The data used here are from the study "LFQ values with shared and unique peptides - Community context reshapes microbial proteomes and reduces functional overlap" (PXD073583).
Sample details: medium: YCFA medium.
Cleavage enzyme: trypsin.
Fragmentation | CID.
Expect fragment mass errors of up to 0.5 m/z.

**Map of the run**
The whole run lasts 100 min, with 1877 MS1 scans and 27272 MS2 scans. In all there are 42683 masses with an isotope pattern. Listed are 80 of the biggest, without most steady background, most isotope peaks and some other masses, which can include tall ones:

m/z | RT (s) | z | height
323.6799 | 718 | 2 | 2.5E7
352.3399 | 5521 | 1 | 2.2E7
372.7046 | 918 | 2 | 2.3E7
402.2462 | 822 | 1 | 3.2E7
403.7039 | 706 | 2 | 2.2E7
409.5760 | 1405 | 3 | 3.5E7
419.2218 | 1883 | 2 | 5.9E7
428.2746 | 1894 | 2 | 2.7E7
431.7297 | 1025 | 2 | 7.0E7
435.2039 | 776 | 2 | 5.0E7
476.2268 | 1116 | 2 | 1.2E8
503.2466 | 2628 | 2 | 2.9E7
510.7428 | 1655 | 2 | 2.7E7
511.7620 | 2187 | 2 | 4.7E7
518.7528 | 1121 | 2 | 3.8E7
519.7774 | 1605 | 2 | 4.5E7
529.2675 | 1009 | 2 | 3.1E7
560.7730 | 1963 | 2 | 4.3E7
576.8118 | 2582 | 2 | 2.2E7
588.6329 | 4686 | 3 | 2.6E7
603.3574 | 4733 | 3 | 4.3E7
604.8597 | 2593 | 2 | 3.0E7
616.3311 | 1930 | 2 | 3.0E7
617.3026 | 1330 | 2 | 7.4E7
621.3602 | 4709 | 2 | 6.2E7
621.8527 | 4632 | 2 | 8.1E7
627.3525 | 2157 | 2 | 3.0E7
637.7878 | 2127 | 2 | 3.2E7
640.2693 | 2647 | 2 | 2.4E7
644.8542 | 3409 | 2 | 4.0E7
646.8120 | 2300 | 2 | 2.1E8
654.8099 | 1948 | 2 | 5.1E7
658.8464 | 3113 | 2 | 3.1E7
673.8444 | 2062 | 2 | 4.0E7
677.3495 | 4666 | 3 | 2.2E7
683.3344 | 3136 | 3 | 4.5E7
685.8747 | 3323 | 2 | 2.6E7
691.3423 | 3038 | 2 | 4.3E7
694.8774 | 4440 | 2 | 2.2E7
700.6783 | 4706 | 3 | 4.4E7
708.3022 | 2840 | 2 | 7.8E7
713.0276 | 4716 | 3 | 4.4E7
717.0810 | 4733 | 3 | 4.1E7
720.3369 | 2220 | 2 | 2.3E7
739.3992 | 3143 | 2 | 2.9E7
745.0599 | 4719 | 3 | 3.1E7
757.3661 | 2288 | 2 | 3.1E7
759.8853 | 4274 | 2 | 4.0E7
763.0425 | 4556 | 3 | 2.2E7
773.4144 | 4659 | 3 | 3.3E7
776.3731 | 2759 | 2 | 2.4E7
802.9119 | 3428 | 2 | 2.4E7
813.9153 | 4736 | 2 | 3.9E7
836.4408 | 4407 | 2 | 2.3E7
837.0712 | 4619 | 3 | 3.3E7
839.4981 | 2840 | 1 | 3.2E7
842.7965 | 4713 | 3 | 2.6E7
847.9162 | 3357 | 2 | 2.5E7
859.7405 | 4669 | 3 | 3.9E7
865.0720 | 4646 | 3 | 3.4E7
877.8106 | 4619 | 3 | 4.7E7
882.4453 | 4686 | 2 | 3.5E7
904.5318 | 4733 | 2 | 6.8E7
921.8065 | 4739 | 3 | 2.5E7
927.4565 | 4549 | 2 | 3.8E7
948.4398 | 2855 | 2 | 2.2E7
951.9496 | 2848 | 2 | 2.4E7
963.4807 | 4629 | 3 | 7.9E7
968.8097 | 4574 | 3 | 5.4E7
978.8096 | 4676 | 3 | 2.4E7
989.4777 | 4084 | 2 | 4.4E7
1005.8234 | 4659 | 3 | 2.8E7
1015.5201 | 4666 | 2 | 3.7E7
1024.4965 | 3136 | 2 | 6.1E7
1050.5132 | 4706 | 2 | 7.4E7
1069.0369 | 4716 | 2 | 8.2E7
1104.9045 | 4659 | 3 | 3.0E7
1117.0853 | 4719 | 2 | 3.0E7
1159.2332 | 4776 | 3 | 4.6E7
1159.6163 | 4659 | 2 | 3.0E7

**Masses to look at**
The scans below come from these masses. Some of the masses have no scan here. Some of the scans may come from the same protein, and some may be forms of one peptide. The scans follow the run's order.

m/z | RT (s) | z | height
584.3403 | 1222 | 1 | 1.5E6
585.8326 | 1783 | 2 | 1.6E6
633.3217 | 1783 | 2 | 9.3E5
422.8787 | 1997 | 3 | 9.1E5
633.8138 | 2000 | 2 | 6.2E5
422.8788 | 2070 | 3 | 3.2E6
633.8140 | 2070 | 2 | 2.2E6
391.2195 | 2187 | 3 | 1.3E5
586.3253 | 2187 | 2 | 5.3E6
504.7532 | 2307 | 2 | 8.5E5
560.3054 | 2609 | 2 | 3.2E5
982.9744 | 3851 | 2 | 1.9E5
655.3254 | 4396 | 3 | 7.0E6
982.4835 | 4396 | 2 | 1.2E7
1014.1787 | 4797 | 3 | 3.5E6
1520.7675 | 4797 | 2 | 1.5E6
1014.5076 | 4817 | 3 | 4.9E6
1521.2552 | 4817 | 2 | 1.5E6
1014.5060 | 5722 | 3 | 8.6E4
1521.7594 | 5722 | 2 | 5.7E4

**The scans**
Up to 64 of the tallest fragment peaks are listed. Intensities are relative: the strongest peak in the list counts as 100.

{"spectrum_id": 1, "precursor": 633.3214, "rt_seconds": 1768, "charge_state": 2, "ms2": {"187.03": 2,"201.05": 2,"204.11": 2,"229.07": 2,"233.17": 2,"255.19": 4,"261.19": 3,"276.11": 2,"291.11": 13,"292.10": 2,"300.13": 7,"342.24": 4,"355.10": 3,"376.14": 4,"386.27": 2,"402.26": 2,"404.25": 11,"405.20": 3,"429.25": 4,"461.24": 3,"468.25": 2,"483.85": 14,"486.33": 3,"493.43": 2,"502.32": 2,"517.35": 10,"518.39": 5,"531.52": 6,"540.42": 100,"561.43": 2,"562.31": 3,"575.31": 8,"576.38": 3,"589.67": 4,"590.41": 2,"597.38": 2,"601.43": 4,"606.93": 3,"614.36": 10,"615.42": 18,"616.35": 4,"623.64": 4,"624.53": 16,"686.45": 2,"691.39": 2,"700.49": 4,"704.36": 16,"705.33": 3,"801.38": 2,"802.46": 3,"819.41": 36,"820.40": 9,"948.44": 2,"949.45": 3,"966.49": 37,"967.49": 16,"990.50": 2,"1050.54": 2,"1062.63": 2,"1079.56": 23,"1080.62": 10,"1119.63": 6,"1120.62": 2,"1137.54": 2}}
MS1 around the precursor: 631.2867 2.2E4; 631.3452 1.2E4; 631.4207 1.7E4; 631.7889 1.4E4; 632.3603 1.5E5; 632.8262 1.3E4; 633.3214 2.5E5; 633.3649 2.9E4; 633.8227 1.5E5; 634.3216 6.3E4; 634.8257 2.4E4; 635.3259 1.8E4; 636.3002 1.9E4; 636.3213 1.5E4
What it could be:
1. SVLFDENGKEK - almost certain, 99%
Source protein: Acetyl-CoA carboxylase, carboxyltransferase component (SAMN02745229_02303, A0A1M5ZIK5, Butyrivibrio fibrisolvens)
Labelled peaks:
y(9)++: 540.42
y(8): 966.49
y(7): 819.41
y(9): 1079.56
y(6): 704.36
precursor-H2O++: 624.53
y(8) 13C: 967.49
y(8)++: 483.85
y(3): 404.25
y(9) 13C: 1080.62
y(7) 13C: 820.40
y(5): 575.31
b(3): 300.13
b(10): 1119.63
b(4)-H2O: 429.25
y(7)-NH3: 802.46
y(6) 13C: 705.33
y(3) 13C: 405.20
y(8)-NH3: 949.45
b(5): 562.31
y(5) 13C: 576.38
y(4): 461.24
y(6)-H2O: 686.45
y(8)-H2O: 948.44
b(10) 13C: 1120.62
b(2): 187.03
y(3)-H2O: 386.27
y(7)-H2O: 801.38
b(9): 990.50
y(2): 276.11
b(6): 691.39

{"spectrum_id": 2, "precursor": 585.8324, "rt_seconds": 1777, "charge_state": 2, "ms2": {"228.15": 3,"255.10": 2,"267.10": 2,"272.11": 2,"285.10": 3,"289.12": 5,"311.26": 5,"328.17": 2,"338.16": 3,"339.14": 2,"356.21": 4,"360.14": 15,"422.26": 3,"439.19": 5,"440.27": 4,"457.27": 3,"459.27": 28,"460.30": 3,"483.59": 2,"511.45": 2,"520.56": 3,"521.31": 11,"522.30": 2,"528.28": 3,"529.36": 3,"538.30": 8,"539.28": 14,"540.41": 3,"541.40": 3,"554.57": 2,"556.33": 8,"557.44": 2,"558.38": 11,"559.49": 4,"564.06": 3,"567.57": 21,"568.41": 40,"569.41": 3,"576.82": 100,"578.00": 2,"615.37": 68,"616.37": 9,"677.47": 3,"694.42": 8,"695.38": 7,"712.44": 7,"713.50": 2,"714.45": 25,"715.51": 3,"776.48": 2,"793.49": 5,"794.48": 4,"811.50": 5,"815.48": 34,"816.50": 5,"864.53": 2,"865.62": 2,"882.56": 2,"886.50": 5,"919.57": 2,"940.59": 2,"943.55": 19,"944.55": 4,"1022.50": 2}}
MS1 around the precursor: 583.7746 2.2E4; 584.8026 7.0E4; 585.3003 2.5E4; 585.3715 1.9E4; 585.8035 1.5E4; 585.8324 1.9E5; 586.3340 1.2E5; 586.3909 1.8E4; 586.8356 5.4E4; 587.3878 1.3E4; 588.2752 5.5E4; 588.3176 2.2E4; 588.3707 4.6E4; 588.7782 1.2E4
What it could be:
1. LNGATVGVVANR - almost certain, 99%
Source protein: Acetyl-CoA carboxylase, carboxyltransferase component (SAMN02745229_02303, A0A1M5ZIK5, Butyrivibrio fibrisolvens)
Labelled peaks:
precursor-H2O++: 576.82
y(6): 615.37
y(8): 815.48
y(4): 459.27
y(7): 714.45
y(10): 943.55
y(3): 360.14
b(6)-NH3: 539.28
y(5): 558.38
y(6) 13C: 616.37
b(6): 556.33
b(6)-H2O: 538.30
b(8)-H2O: 694.42
b(8): 712.44
b(9): 811.50
y(2): 289.12
y(8) 13C: 816.50
b(5)-H2O: 439.19
b(9)-H2O: 793.49
y(9): 886.50
b(4): 356.21
y(5) 13C: 559.49
y(10) 13C: 944.55
y(7) 13C: 715.51
b(4)-H2O: 338.16
y(11)++: 529.36
y(5)-NH3: 541.40
y(4) 13C: 460.30
b(3): 285.10
b(2): 228.15
a(6): 528.28
b(5): 457.27
y(2)-NH3: 272.11
b(10)-H2O: 864.53
b(10): 882.56
b(6) 13C: 557.44
b(8) 13C: 713.50

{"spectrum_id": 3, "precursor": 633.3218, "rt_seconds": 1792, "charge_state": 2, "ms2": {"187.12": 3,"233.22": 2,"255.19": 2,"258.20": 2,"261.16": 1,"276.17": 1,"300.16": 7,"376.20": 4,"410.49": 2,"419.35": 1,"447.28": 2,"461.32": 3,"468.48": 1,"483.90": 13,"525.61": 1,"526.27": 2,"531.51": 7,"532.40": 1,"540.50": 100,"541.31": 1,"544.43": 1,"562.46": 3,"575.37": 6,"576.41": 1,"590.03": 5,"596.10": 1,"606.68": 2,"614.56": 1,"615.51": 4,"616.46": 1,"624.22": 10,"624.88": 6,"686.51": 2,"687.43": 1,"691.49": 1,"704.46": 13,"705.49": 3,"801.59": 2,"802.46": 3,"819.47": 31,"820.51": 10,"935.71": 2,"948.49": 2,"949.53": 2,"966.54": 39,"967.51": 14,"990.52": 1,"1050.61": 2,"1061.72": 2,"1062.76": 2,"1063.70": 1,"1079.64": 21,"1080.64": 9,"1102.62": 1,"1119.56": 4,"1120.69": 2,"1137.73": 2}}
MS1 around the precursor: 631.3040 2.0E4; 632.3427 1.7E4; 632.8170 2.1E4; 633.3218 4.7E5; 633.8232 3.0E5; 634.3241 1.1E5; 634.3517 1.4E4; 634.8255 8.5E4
The same precursor as scan 1 and at about the same time. The peaks in common include scan 1's y(4), y(5), y(6), y(7), y(8), y(8)++, y(9) and y(9)++.
What it could be:
1. SVLFDENGKEK - almost certain, 99%
Source protein: Acetyl-CoA carboxylase, carboxyltransferase component (SAMN02745229_02303, A0A1M5ZIK5, Butyrivibrio fibrisolvens)
Labelled peaks:
y(9)++: 540.50
y(8): 966.54
y(7): 819.47
y(9): 1079.64
y(8) 13C: 967.51
y(8)++: 483.90
y(6): 704.46
y(7) 13C: 820.51
precursor-H2O++: 624.22
y(9) 13C: 1080.64
b(3): 300.16
y(9)-H2O++: 531.51
y(5): 575.37
y(10)++: 590.03
b(10): 1119.56
y(7)-NH3: 802.46
b(5): 562.46
y(4): 461.32
y(6) 13C: 705.49
b(2): 187.12
y(8)-H2O: 948.49
y(6)-H2O: 686.51
b(10) 13C: 1120.69
y(5) 13C: 576.41

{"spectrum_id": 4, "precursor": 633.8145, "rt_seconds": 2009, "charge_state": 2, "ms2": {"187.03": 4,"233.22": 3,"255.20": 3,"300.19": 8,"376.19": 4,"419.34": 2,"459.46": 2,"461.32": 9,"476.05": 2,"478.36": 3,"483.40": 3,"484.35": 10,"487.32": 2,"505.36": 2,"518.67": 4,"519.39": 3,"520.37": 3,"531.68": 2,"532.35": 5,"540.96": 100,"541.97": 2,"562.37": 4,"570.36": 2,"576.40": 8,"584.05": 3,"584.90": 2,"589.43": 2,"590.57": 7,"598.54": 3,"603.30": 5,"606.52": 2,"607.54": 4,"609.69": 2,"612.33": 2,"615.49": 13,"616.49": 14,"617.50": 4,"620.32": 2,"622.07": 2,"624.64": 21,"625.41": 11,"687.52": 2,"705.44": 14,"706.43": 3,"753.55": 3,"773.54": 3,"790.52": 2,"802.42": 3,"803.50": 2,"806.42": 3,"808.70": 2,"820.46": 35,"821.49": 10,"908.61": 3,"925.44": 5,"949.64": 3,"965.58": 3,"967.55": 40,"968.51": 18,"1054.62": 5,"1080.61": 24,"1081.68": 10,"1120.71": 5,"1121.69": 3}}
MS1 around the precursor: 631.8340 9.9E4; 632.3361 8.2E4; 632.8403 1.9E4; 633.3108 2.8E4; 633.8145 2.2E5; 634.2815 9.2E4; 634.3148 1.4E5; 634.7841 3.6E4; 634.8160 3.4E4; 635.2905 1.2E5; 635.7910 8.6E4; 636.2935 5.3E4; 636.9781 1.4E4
Relative to scan 3, this peptide measures about 0.99 Da heavier. Recurring here: scan 3's b(3), b(5), y(4), y(8)++ and y(9)++.
What it could be:
1. SVLFDEN[+0.9840]GKEK - almost certain, 99%
Source protein: Acetyl-CoA carboxylase, carboxyltransferase component (SAMN02745229_02303, A0A1M5ZIK5, Butyrivibrio fibrisolvens)
Labelled peaks:
y(9)++: 540.96
y(8): 967.55
y(7): 820.46
y(9): 1080.61
precursor-H2O++: 624.64
y(8) 13C: 968.51
y(6): 705.44
y(8)++: 484.35
y(7) 13C: 821.49
y(9) 13C: 1081.68
y(4): 461.32
y(5): 576.40
b(3): 300.19
y(10)++: 590.57
b(10): 1120.71
b(5): 562.37
b(7): 806.42
y(7)-H2O: 802.42
y(6) 13C: 706.43
b(10) 13C: 1121.69
a(4): 419.34

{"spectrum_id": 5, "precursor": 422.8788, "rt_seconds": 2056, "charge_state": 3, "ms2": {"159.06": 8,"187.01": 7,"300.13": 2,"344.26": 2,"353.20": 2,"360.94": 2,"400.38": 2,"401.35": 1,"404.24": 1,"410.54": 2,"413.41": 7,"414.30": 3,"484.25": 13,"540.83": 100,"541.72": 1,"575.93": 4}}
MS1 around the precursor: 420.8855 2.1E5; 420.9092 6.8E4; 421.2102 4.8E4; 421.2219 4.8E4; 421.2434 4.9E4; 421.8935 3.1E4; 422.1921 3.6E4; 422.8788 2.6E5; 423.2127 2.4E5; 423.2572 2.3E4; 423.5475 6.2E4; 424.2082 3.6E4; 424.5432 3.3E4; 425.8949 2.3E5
Against scan 3, the neutral mass is about 0.99 Da heavier. Shared peaks include scan 3's b(2), y(8)++ and y(9)++.
What it could be:
1. SVLFDEN[+0.9840]GKEK - highly likely, 95%
Source protein: Acetyl-CoA carboxylase, carboxyltransferase component (SAMN02745229_02303, A0A1M5ZIK5, Butyrivibrio fibrisolvens)
Labelled peaks:
y(9)++: 540.83
y(8)++: 484.25
a(2): 159.06
b(2): 187.01
y(9)+++: 360.94

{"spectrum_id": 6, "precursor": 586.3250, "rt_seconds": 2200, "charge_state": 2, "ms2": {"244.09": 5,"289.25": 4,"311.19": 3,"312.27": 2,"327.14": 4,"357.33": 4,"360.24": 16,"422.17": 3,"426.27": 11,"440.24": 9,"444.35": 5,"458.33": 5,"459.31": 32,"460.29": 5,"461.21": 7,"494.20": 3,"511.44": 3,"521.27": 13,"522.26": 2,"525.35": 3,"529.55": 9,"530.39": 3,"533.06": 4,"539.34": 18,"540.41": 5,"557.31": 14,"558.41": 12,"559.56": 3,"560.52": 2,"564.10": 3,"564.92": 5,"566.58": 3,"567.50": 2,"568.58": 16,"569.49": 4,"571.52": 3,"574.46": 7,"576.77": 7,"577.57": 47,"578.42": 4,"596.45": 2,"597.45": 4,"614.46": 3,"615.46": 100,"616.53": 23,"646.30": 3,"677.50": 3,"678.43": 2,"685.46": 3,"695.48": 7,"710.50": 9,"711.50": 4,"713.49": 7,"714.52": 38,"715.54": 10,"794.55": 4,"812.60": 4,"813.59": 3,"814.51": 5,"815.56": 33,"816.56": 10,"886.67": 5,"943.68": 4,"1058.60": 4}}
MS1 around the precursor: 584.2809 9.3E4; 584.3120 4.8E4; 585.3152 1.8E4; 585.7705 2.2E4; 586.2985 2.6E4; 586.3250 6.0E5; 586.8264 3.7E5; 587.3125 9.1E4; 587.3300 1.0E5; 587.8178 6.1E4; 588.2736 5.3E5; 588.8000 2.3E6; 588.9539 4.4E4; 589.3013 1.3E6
Compared with scan 2, this peptide measures about 0.99 Da heavier. The peaks in common include that scan's y(3), y(4), y(5), y(6), y(7), y(8), y(9) and y(10).
What it could be:
1. LN[+0.9840]GATVGVVANR - almost certain, 99%
Source protein: Acetyl-CoA carboxylase, carboxyltransferase component (SAMN02745229_02303, A0A1M5ZIK5, Butyrivibrio fibrisolvens)
Labelled peaks:
y(6): 615.46
precursor-H2O++: 577.57
y(7): 714.52
y(8): 815.56
y(4): 459.31
y(6) 13C: 616.53
b(6)-H2O: 539.34
y(3): 360.24
b(6): 557.31
y(5): 558.41
y(7) 13C: 715.54
y(8) 13C: 816.56
b(5)-H2O: 440.24
b(8)-H2O: 695.48
b(8): 713.49
y(4) 13C: 460.29
b(5): 458.33
y(9): 886.67
b(4): 357.33
y(11): 1058.60
b(9): 812.60
y(2): 289.25
b(9)-H2O: 794.55
y(10): 943.68
b(7): 614.46
a(8): 685.46
y(5) 13C: 559.56
b(7)-H2O: 596.45

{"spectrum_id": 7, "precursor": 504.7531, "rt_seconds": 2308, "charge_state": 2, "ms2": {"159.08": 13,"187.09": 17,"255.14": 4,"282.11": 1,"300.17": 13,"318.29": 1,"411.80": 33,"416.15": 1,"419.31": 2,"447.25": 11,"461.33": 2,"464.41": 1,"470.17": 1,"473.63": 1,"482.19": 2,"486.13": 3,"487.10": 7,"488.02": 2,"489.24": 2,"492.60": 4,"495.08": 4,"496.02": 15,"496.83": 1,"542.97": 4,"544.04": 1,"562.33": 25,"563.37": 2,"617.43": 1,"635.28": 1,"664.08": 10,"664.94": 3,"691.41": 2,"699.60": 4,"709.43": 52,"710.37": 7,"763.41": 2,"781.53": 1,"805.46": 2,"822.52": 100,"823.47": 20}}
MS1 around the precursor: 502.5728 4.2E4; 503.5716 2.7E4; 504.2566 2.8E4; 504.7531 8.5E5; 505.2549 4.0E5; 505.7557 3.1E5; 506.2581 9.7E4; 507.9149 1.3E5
Relative to scan 1, this peptide measures about 257.14 Da lighter. Recurring here: that scan's b(2) and b(3). Moved by the same mass, divided by the ion's charge: scan 1's y(8) to 709.43 (y(6) here), y(9) to 822.52 (y(7) here), y(9)++ to 411.80 (y(7)++ here).
What it could be:
1. SVLFDENGK - almost certain, 99%
Source protein: Acetyl-CoA carboxylase, carboxyltransferase component (SAMN02745229_02303, A0A1M5ZIK5, Butyrivibrio fibrisolvens)
Labelled peaks:
y(7): 822.52
y(6): 709.43
y(7)++: 411.80
y(5) or b(5): 562.33
y(7) 13C: 823.47
b(2): 187.09
precursor-H2O++: 496.02
b(3): 300.17
a(2): 159.08
y(4) or b(4): 447.25
y(6) 13C: 710.37
a(4): 419.31

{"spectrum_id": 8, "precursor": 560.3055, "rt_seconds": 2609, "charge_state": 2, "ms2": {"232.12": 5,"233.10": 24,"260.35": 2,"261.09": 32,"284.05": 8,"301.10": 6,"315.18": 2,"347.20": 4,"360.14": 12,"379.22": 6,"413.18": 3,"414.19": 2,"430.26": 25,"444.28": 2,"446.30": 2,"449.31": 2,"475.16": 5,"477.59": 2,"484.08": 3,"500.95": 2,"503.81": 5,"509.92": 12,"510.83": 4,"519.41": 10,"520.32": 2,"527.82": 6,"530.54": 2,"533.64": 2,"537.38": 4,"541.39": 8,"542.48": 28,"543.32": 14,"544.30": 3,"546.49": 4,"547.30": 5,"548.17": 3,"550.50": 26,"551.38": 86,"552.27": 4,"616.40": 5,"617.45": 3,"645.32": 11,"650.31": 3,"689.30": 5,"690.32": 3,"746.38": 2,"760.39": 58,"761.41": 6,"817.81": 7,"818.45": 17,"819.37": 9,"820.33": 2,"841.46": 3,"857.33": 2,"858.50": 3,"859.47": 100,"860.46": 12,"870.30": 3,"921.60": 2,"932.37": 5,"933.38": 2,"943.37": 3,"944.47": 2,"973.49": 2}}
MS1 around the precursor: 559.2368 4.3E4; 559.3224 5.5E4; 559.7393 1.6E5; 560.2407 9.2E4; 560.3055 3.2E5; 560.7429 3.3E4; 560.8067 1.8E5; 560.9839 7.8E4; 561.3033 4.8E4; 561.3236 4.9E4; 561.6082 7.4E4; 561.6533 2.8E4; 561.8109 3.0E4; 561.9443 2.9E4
What it could be:
1. LFVN[+0.9840]SPNSIK - almost certain, 98%
Source protein: Acetyl-CoA carboxylase, carboxyltransferase component (SAMN02745229_02303, A0A1M5ZIK5, Butyrivibrio fibrisolvens)
Labelled peaks:
y(8): 859.47
precursor-H2O++: 551.38
y(7): 760.39
b(2): 261.09
y(8)++: 430.26
a(2): 233.10
b(3): 360.14
y(6): 645.32
y(5)-NH3: 541.39
y(7) 13C: 761.41
b(4): 475.16
y(3): 347.20
y(8)-H2O: 841.46
y(2): 260.35
b(9): 973.49
y(4)-NH3: 444.28

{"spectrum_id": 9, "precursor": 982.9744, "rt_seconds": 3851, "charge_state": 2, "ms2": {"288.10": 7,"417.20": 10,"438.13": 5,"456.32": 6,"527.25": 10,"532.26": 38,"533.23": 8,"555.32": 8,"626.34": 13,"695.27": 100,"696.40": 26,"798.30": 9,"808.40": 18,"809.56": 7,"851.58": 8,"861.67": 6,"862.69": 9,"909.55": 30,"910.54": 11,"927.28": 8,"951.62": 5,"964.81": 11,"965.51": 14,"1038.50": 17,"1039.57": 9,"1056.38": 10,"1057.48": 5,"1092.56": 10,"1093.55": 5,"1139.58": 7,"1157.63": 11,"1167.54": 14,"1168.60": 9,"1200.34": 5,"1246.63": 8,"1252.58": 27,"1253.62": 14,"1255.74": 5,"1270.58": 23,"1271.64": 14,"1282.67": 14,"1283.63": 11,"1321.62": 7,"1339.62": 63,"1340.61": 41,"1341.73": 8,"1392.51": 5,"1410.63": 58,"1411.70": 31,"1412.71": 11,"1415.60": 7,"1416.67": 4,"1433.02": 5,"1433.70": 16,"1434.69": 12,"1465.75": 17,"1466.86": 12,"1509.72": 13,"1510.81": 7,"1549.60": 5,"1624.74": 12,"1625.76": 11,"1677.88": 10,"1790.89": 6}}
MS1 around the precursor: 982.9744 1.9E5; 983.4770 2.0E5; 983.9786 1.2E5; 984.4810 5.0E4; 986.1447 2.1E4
What it could be:
1. AGIVDVAGDEETIYN[+0.9840]EIR - almost certain, 98%
Source protein: Acetyl-CoA carboxylase, carboxyltransferase component (SAMN02745229_02303, A0A1M5ZIK5, Butyrivibrio fibrisolvens)
Labelled peaks:
y(5): 695.27
y(11): 1339.62
y(12): 1410.63
y(11) 13C: 1340.61
y(4): 532.26
y(12) 13C: 1411.70
y(7): 909.55
b(13)-H2O: 1252.58
y(5) 13C: 696.40
b(13): 1270.58
y(6): 808.40
y(8): 1038.50
b(14): 1433.70
y(9): 1167.54
b(13)-H2O 13C: 1253.62
y(10): 1282.67
b(13) 13C: 1271.64
y(13): 1509.72
b(7): 626.34
y(14): 1624.74
b(14) 13C: 1434.69
y(7) 13C: 910.54
b(12): 1157.63
y(14) 13C: 1625.76
y(10) 13C: 1283.63
b(16): 1677.88
b(11): 1056.38
a(6): 527.25
y(3): 417.20
y(15)++: 862.69
b(9): 798.30
y(9) 13C: 1168.60
y(8) 13C: 1039.57
y(4) 13C: 533.23
b(6): 555.32
y(13) 13C: 1510.81
b(12)-H2O: 1139.58
y(6) 13C: 809.56
y(11)-H2O: 1321.62
y(2): 288.10
b(14)-H2O: 1415.60
b(5): 456.32
b(17): 1790.89
b(5)-H2O: 438.13
b(11) 13C: 1057.48
y(12)-H2O: 1392.51

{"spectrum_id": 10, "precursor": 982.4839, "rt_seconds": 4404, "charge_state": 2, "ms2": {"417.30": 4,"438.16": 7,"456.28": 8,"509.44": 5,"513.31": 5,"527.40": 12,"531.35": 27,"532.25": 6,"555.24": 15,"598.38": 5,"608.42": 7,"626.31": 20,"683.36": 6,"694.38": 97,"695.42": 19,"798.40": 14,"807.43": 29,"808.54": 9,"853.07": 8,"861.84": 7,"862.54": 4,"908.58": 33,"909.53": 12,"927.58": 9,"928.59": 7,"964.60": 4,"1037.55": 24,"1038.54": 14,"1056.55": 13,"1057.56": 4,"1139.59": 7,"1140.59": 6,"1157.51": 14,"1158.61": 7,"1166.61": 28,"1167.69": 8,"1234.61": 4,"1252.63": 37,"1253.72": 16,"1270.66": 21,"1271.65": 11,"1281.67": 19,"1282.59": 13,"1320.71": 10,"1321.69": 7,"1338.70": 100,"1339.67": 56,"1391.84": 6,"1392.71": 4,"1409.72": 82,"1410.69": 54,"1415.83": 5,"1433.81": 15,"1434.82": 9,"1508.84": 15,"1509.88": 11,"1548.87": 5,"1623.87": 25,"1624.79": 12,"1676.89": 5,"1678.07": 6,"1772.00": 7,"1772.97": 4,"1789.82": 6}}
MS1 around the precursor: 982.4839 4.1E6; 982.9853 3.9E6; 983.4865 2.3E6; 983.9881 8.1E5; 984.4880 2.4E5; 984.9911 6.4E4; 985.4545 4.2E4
Relative to scan 9, this peptide measures about 0.98 Da lighter. Recurring here: that scan's b(6), b(7), b(9), b(11), b(12), b(13), b(14) and y(3).
What it could be:
1. AGIVDVAGDEETIYNEIR - almost certain, 99%
Source protein: Acetyl-CoA carboxylase, carboxyltransferase component (SAMN02745229_02303, A0A1M5ZIK5, Butyrivibrio fibrisolvens)
Labelled peaks:
y(11): 1338.70
y(5): 694.38
y(12): 1409.72
y(11) 13C: 1339.67
y(12) 13C: 1410.69
b(13)-H2O: 1252.63
y(7): 908.58
y(6): 807.43
y(9): 1166.61
y(4): 531.35
y(14): 1623.87
y(8): 1037.55
b(13): 1270.66
b(7): 626.31
y(5) 13C: 695.42
y(10): 1281.67
b(13)-H2O 13C: 1253.72
b(14): 1433.81
b(6): 555.24
y(13): 1508.84
b(12): 1157.51
b(9): 798.40
b(11): 1056.55
y(10) 13C: 1282.59
y(14) 13C: 1624.79
a(6): 527.40
y(13) 13C: 1509.88
b(13) 13C: 1271.65
y(11)-H2O: 1320.71
b(10): 927.58
y(6) 13C: 808.54
b(14) 13C: 1434.82
y(9) 13C: 1167.69
b(5): 456.28
y(15)-H2O++: 853.07
b(17)-H2O: 1772.00
b(10) 13C: 928.59
b(5)-H2O: 438.16
b(12)-H2O: 1139.59
b(7)-H2O: 608.42
b(12) 13C: 1158.61
b(16) 13C: 1678.07
y(4) 13C: 532.25
b(17): 1789.82
b(8): 683.36
y(12)-H2O: 1391.84
b(16): 1676.89
y(4)-H2O: 513.31
a(7): 598.38
b(14)-H2O: 1415.83
y(3): 417.30
b(11) 13C: 1057.56

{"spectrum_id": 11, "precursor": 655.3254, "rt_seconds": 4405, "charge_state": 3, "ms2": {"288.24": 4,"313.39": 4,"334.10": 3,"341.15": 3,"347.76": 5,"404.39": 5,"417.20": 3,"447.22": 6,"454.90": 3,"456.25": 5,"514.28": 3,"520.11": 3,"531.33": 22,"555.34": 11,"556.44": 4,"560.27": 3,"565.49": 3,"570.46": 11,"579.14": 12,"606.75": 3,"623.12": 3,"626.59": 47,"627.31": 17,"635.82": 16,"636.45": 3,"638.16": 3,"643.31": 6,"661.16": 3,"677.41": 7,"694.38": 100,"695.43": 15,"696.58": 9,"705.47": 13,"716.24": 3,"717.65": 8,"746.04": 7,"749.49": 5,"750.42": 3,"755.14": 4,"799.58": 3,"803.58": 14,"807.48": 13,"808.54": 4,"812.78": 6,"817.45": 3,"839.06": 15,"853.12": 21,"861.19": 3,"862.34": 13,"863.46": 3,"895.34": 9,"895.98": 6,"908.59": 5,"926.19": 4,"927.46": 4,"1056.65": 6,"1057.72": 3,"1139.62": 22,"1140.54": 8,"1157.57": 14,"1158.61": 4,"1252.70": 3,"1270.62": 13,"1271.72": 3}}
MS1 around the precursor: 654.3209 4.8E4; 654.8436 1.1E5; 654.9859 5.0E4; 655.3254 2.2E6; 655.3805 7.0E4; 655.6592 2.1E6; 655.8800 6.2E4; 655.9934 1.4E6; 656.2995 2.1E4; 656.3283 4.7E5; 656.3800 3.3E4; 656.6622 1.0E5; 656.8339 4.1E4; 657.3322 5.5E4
The same neutral mass as scan 10, at another charge and at about the same time. The peaks in common include that scan's b(11), b(12), b(13), y(3), y(4), y(5), y(6) and y(7).
What it could be:
1. AGIVDVAGDEETIYNEIR - almost certain, 99%
Source protein: Acetyl-CoA carboxylase, carboxyltransferase component (SAMN02745229_02303, A0A1M5ZIK5, Butyrivibrio fibrisolvens)
Labelled peaks:
y(5): 694.38
b(13)-H2O++ or b(7): 626.59
b(12)-H2O: 1139.62
y(4): 531.33
y(15)-H2O++: 853.12
b(13)++: 635.82
b(16)++: 839.06
y(5) 13C: 695.43
y(14)-H2O++: 803.58
b(12): 1157.57
y(6): 807.48
b(13): 1270.62
y(15)++: 862.34
y(12)++: 705.47
b(12)++: 579.14
b(12)-H2O++: 570.46
b(6): 555.34
b(17)++: 895.34
b(12)-H2O 13C: 1140.54
y(5)-NH3: 677.41
b(11): 1056.65
y(7): 908.59
b(5): 456.25
y(6)++: 404.39
y(5)++: 347.76
b(6) 13C: 556.44
b(10): 927.46
b(12) 13C: 1158.61
y(2): 288.24
y(13)++: 755.14
y(6) 13C: 808.54
b(11) 13C: 1057.72
y(7)++: 454.90
y(3): 417.20
y(4)-NH3: 514.28
b(13) 13C: 1271.72

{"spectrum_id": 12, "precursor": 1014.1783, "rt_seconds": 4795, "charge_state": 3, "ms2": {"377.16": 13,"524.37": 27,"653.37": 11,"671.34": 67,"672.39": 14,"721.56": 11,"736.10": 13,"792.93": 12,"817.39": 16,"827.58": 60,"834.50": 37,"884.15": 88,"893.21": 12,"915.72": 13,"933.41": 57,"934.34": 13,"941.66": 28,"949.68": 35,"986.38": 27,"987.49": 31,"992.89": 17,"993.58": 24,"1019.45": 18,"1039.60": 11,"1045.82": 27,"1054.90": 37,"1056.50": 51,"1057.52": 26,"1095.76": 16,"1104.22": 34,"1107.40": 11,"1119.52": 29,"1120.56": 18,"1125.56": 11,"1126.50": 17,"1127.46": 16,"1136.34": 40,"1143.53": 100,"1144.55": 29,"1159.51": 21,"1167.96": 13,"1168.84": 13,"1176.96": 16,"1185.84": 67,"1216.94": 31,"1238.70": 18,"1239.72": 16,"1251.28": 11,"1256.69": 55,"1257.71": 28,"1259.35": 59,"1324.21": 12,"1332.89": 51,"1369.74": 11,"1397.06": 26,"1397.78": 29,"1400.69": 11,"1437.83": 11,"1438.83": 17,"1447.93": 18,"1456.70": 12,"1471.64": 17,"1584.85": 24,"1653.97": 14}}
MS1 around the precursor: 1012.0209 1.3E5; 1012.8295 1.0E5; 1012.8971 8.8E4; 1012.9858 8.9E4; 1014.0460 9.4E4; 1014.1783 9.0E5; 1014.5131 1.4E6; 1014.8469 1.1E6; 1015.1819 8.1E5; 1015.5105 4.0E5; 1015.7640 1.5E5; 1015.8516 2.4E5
What it could be:
1. SLENFDGAVADPALALSILSDNGVFFETK - almost certain, 99%
Source protein: Acetyl-CoA carboxylase, carboxyltransferase component (SAMN02745229_02303, A0A1M5ZIK5, Butyrivibrio fibrisolvens)
Labelled peaks:
y(10): 1143.53
b(18)-H2O++: 884.15
b(24)++: 1185.84
y(5): 671.34
y(7): 827.58
b(25)++: 1259.35
b(9): 933.41
y(11): 1256.69
y(9): 1056.50
b(26)++: 1332.89
b(23)++: 1136.34
b(8): 834.50
y(20)++: 1054.90
b(19)++: 949.68
y(21)++: 1104.22
b(10)-NH3: 987.49
y(10) 13C: 1144.55
b(11): 1119.52
y(11) 13C: 1257.71
y(8): 941.66
y(20)-H2O++: 1045.82
y(4): 524.37
y(9) 13C: 1057.52
b(16): 1584.85
b(11) 13C: 1120.56
y(11)-H2O: 1238.70
y(19)++: 1019.45
b(28)++: 1447.93
y(10)-NH3: 1126.50
y(13)-H2O or b(28)-H2O++: 1438.83
b(15): 1471.64
b(24)-H2O++: 1176.96
b(8)-NH3: 817.39
y(11)-H2O 13C: 1239.72
b(17)-H2O: 1653.97
y(5) 13C: 672.39
y(3): 377.16
b(9) 13C: 934.34
b(18)++: 893.21
b(16)++: 792.93
y(13): 1456.70
y(10)-H2O: 1125.56
b(14): 1400.69
y(5)-H2O: 653.37
y(12): 1369.74
y(9)-NH3: 1039.60

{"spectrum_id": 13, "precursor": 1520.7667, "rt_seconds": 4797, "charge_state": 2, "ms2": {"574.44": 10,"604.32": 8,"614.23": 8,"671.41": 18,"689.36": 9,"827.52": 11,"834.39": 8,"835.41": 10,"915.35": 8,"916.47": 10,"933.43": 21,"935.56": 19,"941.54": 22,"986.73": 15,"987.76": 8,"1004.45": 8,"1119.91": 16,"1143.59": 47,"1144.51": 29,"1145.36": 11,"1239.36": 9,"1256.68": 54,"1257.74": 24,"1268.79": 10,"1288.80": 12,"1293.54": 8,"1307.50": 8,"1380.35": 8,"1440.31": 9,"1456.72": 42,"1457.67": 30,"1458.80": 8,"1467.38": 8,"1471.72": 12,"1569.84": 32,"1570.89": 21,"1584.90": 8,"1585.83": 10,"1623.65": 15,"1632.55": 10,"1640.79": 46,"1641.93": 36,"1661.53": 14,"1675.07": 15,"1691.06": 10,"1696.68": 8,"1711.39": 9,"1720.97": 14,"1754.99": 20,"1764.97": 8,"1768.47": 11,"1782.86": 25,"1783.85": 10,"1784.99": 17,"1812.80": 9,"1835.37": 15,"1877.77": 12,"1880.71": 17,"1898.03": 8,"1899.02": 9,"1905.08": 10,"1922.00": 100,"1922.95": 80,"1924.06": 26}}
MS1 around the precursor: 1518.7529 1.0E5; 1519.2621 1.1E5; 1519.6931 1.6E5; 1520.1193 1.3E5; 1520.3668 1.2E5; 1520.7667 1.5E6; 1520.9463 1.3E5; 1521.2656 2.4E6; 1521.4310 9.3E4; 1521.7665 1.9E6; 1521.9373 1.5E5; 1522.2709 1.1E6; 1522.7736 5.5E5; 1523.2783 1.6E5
The same neutral mass as scan 12, in a different charge state and at about the same time. Shared peaks include that scan's b(15), b(16), y(5), y(7), y(8), y(10), y(11) and y(13).
What it could be:
1. SLENFDGAVADPALALSILSDNGVFFETK - highly likely, 90%
Source protein: Acetyl-CoA carboxylase, carboxyltransferase component (SAMN02745229_02303, A0A1M5ZIK5, Butyrivibrio fibrisolvens)
Labelled peaks:
y(18): 1922.00
y(18) 13C: 1922.95
y(11): 1256.68
y(10): 1143.59
y(15): 1640.79
y(13): 1456.72
y(15) 13C: 1641.93
y(14): 1569.84
y(13) 13C: 1457.67
y(10) 13C: 1144.51
y(11) 13C: 1257.74
y(8): 941.54
b(9): 933.43
y(14) 13C: 1570.89
y(5): 671.41
b(18): 1784.99
b(15): 1471.72
y(7): 827.52
b(5)-NH3: 574.44
y(18)-NH3: 1905.08
b(9)-NH3: 916.47
b(19) 13C: 1899.02
b(6)-NH3: 689.36
b(19): 1898.03
b(8): 834.39
b(10): 1004.45
b(16): 1584.90

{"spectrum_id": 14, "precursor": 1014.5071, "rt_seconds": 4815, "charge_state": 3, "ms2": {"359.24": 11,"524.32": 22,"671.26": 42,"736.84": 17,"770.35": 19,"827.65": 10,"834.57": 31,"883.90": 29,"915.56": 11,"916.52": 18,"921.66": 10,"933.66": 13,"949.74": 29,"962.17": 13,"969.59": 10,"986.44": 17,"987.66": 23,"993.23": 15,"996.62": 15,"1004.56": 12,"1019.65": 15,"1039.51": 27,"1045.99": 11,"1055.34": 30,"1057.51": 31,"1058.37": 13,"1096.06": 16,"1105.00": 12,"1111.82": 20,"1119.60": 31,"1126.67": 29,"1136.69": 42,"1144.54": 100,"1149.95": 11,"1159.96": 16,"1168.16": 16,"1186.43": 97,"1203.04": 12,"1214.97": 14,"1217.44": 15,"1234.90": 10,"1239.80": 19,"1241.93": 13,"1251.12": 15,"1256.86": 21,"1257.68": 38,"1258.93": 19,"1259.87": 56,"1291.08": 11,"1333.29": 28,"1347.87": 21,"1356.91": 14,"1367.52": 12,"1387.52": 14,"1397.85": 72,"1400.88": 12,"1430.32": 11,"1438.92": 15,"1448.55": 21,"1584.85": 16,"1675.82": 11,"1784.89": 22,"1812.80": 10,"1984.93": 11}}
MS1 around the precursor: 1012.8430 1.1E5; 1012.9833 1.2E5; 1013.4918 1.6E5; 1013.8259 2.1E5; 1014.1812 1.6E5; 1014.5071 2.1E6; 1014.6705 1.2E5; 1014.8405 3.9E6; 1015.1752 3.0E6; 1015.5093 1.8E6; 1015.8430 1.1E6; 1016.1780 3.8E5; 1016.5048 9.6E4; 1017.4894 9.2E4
Against scan 13, the neutral mass is about 0.98 Da heavier. Recurring here: that scan's b(8), b(10), b(16), b(18) and y(5).
What it could be:
1. SLENFDGAVADPALALSILSDN[+0.9840]GVFFETK - highly likely, 95%
Source protein: Acetyl-CoA carboxylase, carboxyltransferase component (SAMN02745229_02303, A0A1M5ZIK5, Butyrivibrio fibrisolvens)
Labelled peaks:
y(10): 1144.54
b(24)++: 1186.43
b(27)++: 1397.85
b(25)++: 1259.87
y(5): 671.26
b(23)++: 1136.69
y(11): 1257.68
y(9): 1057.51
b(11): 1119.60
b(8): 834.57
y(20)++: 1055.34
b(19)++: 949.74
b(26)++: 1333.29
y(9)-H2O: 1039.51
y(4): 524.32
b(18): 1784.89
b(28)++: 1448.55
y(26)-H2O++: 1347.87
y(6): 770.35
b(9)-NH3: 916.52
b(15)++: 736.84
b(10)-H2O: 986.44
b(16): 1584.85
b(20)++: 993.23
y(19)++: 1019.65
y(26)++: 1356.91
y(9) 13C: 1058.37
y(18)++: 962.17
y(21)++: 1105.00
b(14): 1400.88
b(10): 1004.56
y(3)-H2O: 359.24
b(20): 1984.93
b(9)-H2O: 915.56
y(7) or b(17)-H2O++: 827.65

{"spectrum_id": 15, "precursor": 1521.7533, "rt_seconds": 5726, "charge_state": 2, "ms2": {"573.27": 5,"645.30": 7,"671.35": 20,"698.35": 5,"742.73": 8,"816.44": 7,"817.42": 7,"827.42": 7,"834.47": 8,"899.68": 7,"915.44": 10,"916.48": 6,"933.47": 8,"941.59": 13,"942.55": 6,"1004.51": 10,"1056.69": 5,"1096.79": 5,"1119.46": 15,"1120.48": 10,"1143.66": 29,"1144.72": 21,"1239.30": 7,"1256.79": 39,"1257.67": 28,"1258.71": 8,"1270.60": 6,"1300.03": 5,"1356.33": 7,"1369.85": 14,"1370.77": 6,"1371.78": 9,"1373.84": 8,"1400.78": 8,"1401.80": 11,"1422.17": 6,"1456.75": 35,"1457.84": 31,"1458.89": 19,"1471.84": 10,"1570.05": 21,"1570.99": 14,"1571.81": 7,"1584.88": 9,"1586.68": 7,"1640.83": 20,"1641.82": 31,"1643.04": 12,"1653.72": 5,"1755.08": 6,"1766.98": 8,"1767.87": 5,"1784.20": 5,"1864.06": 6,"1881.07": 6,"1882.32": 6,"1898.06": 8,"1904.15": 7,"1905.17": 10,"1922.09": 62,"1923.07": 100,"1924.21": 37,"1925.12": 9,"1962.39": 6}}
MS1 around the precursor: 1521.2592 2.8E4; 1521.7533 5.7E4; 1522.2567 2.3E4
What it could be:
1. SLENFDGAVADPALALSILSDN[+0.9840]GVFFETK picked at isotope +1 - more likely than not, 70%
2. SLENFDGAVADPALALSILSDNGVFFETK picked at isotope +2 - less likely, 15%
The 1 Da shift has two readings: isotope or deamidation.
Source protein: Acetyl-CoA carboxylase, carboxyltransferase component (SAMN02745229_02303, A0A1M5ZIK5, Butyrivibrio fibrisolvens)
Labelled peaks for the leading candidate:
y(18): 1923.07
y(18) 13C: 1924.21
y(15): 1641.82
y(5): 671.35
b(11): 1119.46
b(9)-H2O: 915.44
y(18)-H2O: 1905.17
b(15): 1471.84
b(10): 1004.51
b(11) 13C: 1120.48
b(16): 1584.88
b(19): 1898.06
b(9): 933.47
b(18)-H2O: 1766.98
b(8): 834.47
b(14): 1400.78
y(7): 827.42
b(8)-NH3: 817.42
b(8)-H2O: 816.44
y(16): 1755.08
b(13)-NH3: 1270.60
b(19)-NH3: 1881.07
b(5)-H2O: 573.27
b(17)-H2O: 1653.72

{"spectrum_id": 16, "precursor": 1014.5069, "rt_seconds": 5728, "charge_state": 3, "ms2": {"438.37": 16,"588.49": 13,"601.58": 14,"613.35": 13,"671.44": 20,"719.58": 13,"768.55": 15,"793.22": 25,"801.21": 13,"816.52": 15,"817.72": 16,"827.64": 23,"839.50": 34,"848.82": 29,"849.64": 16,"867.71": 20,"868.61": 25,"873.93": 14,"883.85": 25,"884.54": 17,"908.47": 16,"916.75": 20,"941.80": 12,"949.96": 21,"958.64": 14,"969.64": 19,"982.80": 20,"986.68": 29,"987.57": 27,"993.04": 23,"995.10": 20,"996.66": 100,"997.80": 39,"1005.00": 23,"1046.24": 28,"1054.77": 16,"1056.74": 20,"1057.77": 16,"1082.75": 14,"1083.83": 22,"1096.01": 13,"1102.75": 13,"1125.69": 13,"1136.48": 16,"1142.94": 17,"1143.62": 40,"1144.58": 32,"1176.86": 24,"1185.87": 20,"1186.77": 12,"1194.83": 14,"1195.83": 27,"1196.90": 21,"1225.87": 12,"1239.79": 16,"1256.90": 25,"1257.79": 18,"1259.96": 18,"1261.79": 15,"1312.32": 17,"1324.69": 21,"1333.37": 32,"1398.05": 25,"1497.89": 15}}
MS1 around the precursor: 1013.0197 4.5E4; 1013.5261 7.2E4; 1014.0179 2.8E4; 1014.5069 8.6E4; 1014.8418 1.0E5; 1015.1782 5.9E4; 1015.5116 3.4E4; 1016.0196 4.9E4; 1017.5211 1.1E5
Same precursor as scan 14, but 15 min later. A modification may sit on another residue here, which would move the fragments between the two sites. The peaks in common include scan 14's b(19)++, b(25)++, b(26)++, b(27)++ and y(5).
What it could be:
1. SLEN[+0.9840]FDGAVADPALALSILSDNGVFFETK - about even, 55%
2. SLENFDGAVADPALALSILSDN[+0.9840]GVFFETK - less likely, 10%
3. SLENFDGAVADPALALSILSDNGVFFETK picked at isotope +1 - less likely, 5%
Source protein: Acetyl-CoA carboxylase, carboxyltransferase component (SAMN02745229_02303, A0A1M5ZIK5, Butyrivibrio fibrisolvens), if the peptide is right
Labelled peaks for the leading candidate:
y(10): 1143.62
y(10) 13C: 1144.58
b(26)++: 1333.37
y(11): 1256.90
b(27)++: 1398.05
y(7): 827.64
b(19)++: 949.96
y(9): 1056.74
y(5): 671.44
y(11) 13C: 1257.79
b(25)++: 1259.96
y(9) 13C: 1057.77
y(11)-NH3: 1239.79
y(20)++: 1054.77
y(10)-H2O: 1125.69
y(24)++: 1225.87

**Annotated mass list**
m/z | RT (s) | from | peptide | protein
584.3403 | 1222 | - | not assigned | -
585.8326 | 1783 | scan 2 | LNGATVGVVANR | Acetyl-CoA carboxylase, carboxyltransferase component (A0A1M5ZIK5)
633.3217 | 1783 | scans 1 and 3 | SVLFDENGKEK | Acetyl-CoA carboxylase, carboxyltransferase component (A0A1M5ZIK5)
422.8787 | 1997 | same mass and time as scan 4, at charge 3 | SVLFDEN[+0.9840]GKEK | Acetyl-CoA carboxylase, carboxyltransferase component (A0A1M5ZIK5)
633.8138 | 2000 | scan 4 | SVLFDEN[+0.9840]GKEK | Acetyl-CoA carboxylase, carboxyltransferase component (A0A1M5ZIK5)
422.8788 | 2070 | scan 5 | SVLFDEN[+0.9840]GKEK | Acetyl-CoA carboxylase, carboxyltransferase component (A0A1M5ZIK5)
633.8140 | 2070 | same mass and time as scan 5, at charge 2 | SVLFDEN[+0.9840]GKEK | Acetyl-CoA carboxylase, carboxyltransferase component (A0A1M5ZIK5)
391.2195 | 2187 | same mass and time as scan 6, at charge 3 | LN[+0.9840]GATVGVVANR | Acetyl-CoA carboxylase, carboxyltransferase component (A0A1M5ZIK5)
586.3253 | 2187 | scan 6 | LN[+0.9840]GATVGVVANR | Acetyl-CoA carboxylase, carboxyltransferase component (A0A1M5ZIK5)
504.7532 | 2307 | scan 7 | SVLFDENGK | Acetyl-CoA carboxylase, carboxyltransferase component (A0A1M5ZIK5)
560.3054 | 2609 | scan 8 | LFVN[+0.9840]SPNSIK | Acetyl-CoA carboxylase, carboxyltransferase component (A0A1M5ZIK5)
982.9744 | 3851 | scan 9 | AGIVDVAGDEETIYN[+0.9840]EIR | Acetyl-CoA carboxylase, carboxyltransferase component (A0A1M5ZIK5)
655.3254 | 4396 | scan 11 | AGIVDVAGDEETIYNEIR | Acetyl-CoA carboxylase, carboxyltransferase component (A0A1M5ZIK5)
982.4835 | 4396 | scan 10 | AGIVDVAGDEETIYNEIR | Acetyl-CoA carboxylase, carboxyltransferase component (A0A1M5ZIK5)
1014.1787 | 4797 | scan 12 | SLENFDGAVADPALALSILSDNGVFFETK | Acetyl-CoA carboxylase, carboxyltransferase component (A0A1M5ZIK5)
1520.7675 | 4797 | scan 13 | SLENFDGAVADPALALSILSDNGVFFETK | Acetyl-CoA carboxylase, carboxyltransferase component (A0A1M5ZIK5)
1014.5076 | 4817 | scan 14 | SLENFDGAVADPALALSILSDN[+0.9840]GVFFETK | Acetyl-CoA carboxylase, carboxyltransferase component (A0A1M5ZIK5)
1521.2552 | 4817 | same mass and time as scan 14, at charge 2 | SLENFDGAVADPALALSILSDN[+0.9840]GVFFETK | Acetyl-CoA carboxylase, carboxyltransferase component (A0A1M5ZIK5)
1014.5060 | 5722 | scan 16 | SLEN[+0.9840]FDGAVADPALALSILSDNGVFFETK (uncertain) | Acetyl-CoA carboxylase, carboxyltransferase component (A0A1M5ZIK5), if the peptide is right
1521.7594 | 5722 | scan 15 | SLENFDGAVADPALALSILSDN[+0.9840]GVFFETK picked at isotope +1 (uncertain) | Acetyl-CoA carboxylase, carboxyltransferase component (A0A1M5ZIK5)

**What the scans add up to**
- Scans 1, 2, 3, 4, 5, 6, 7, 8, 9, 10, 11, 12, 13, 14 and 15: 6 peptides of Acetyl-CoA carboxylase, carboxyltransferase component (SAMN02745229_02303, A0A1M5ZIK5, Butyrivibrio fibrisolvens). These scans cover residues 162-171, 190-207, 233-261 and 275-297 of its 473 residues. Scan 16 may belong here too.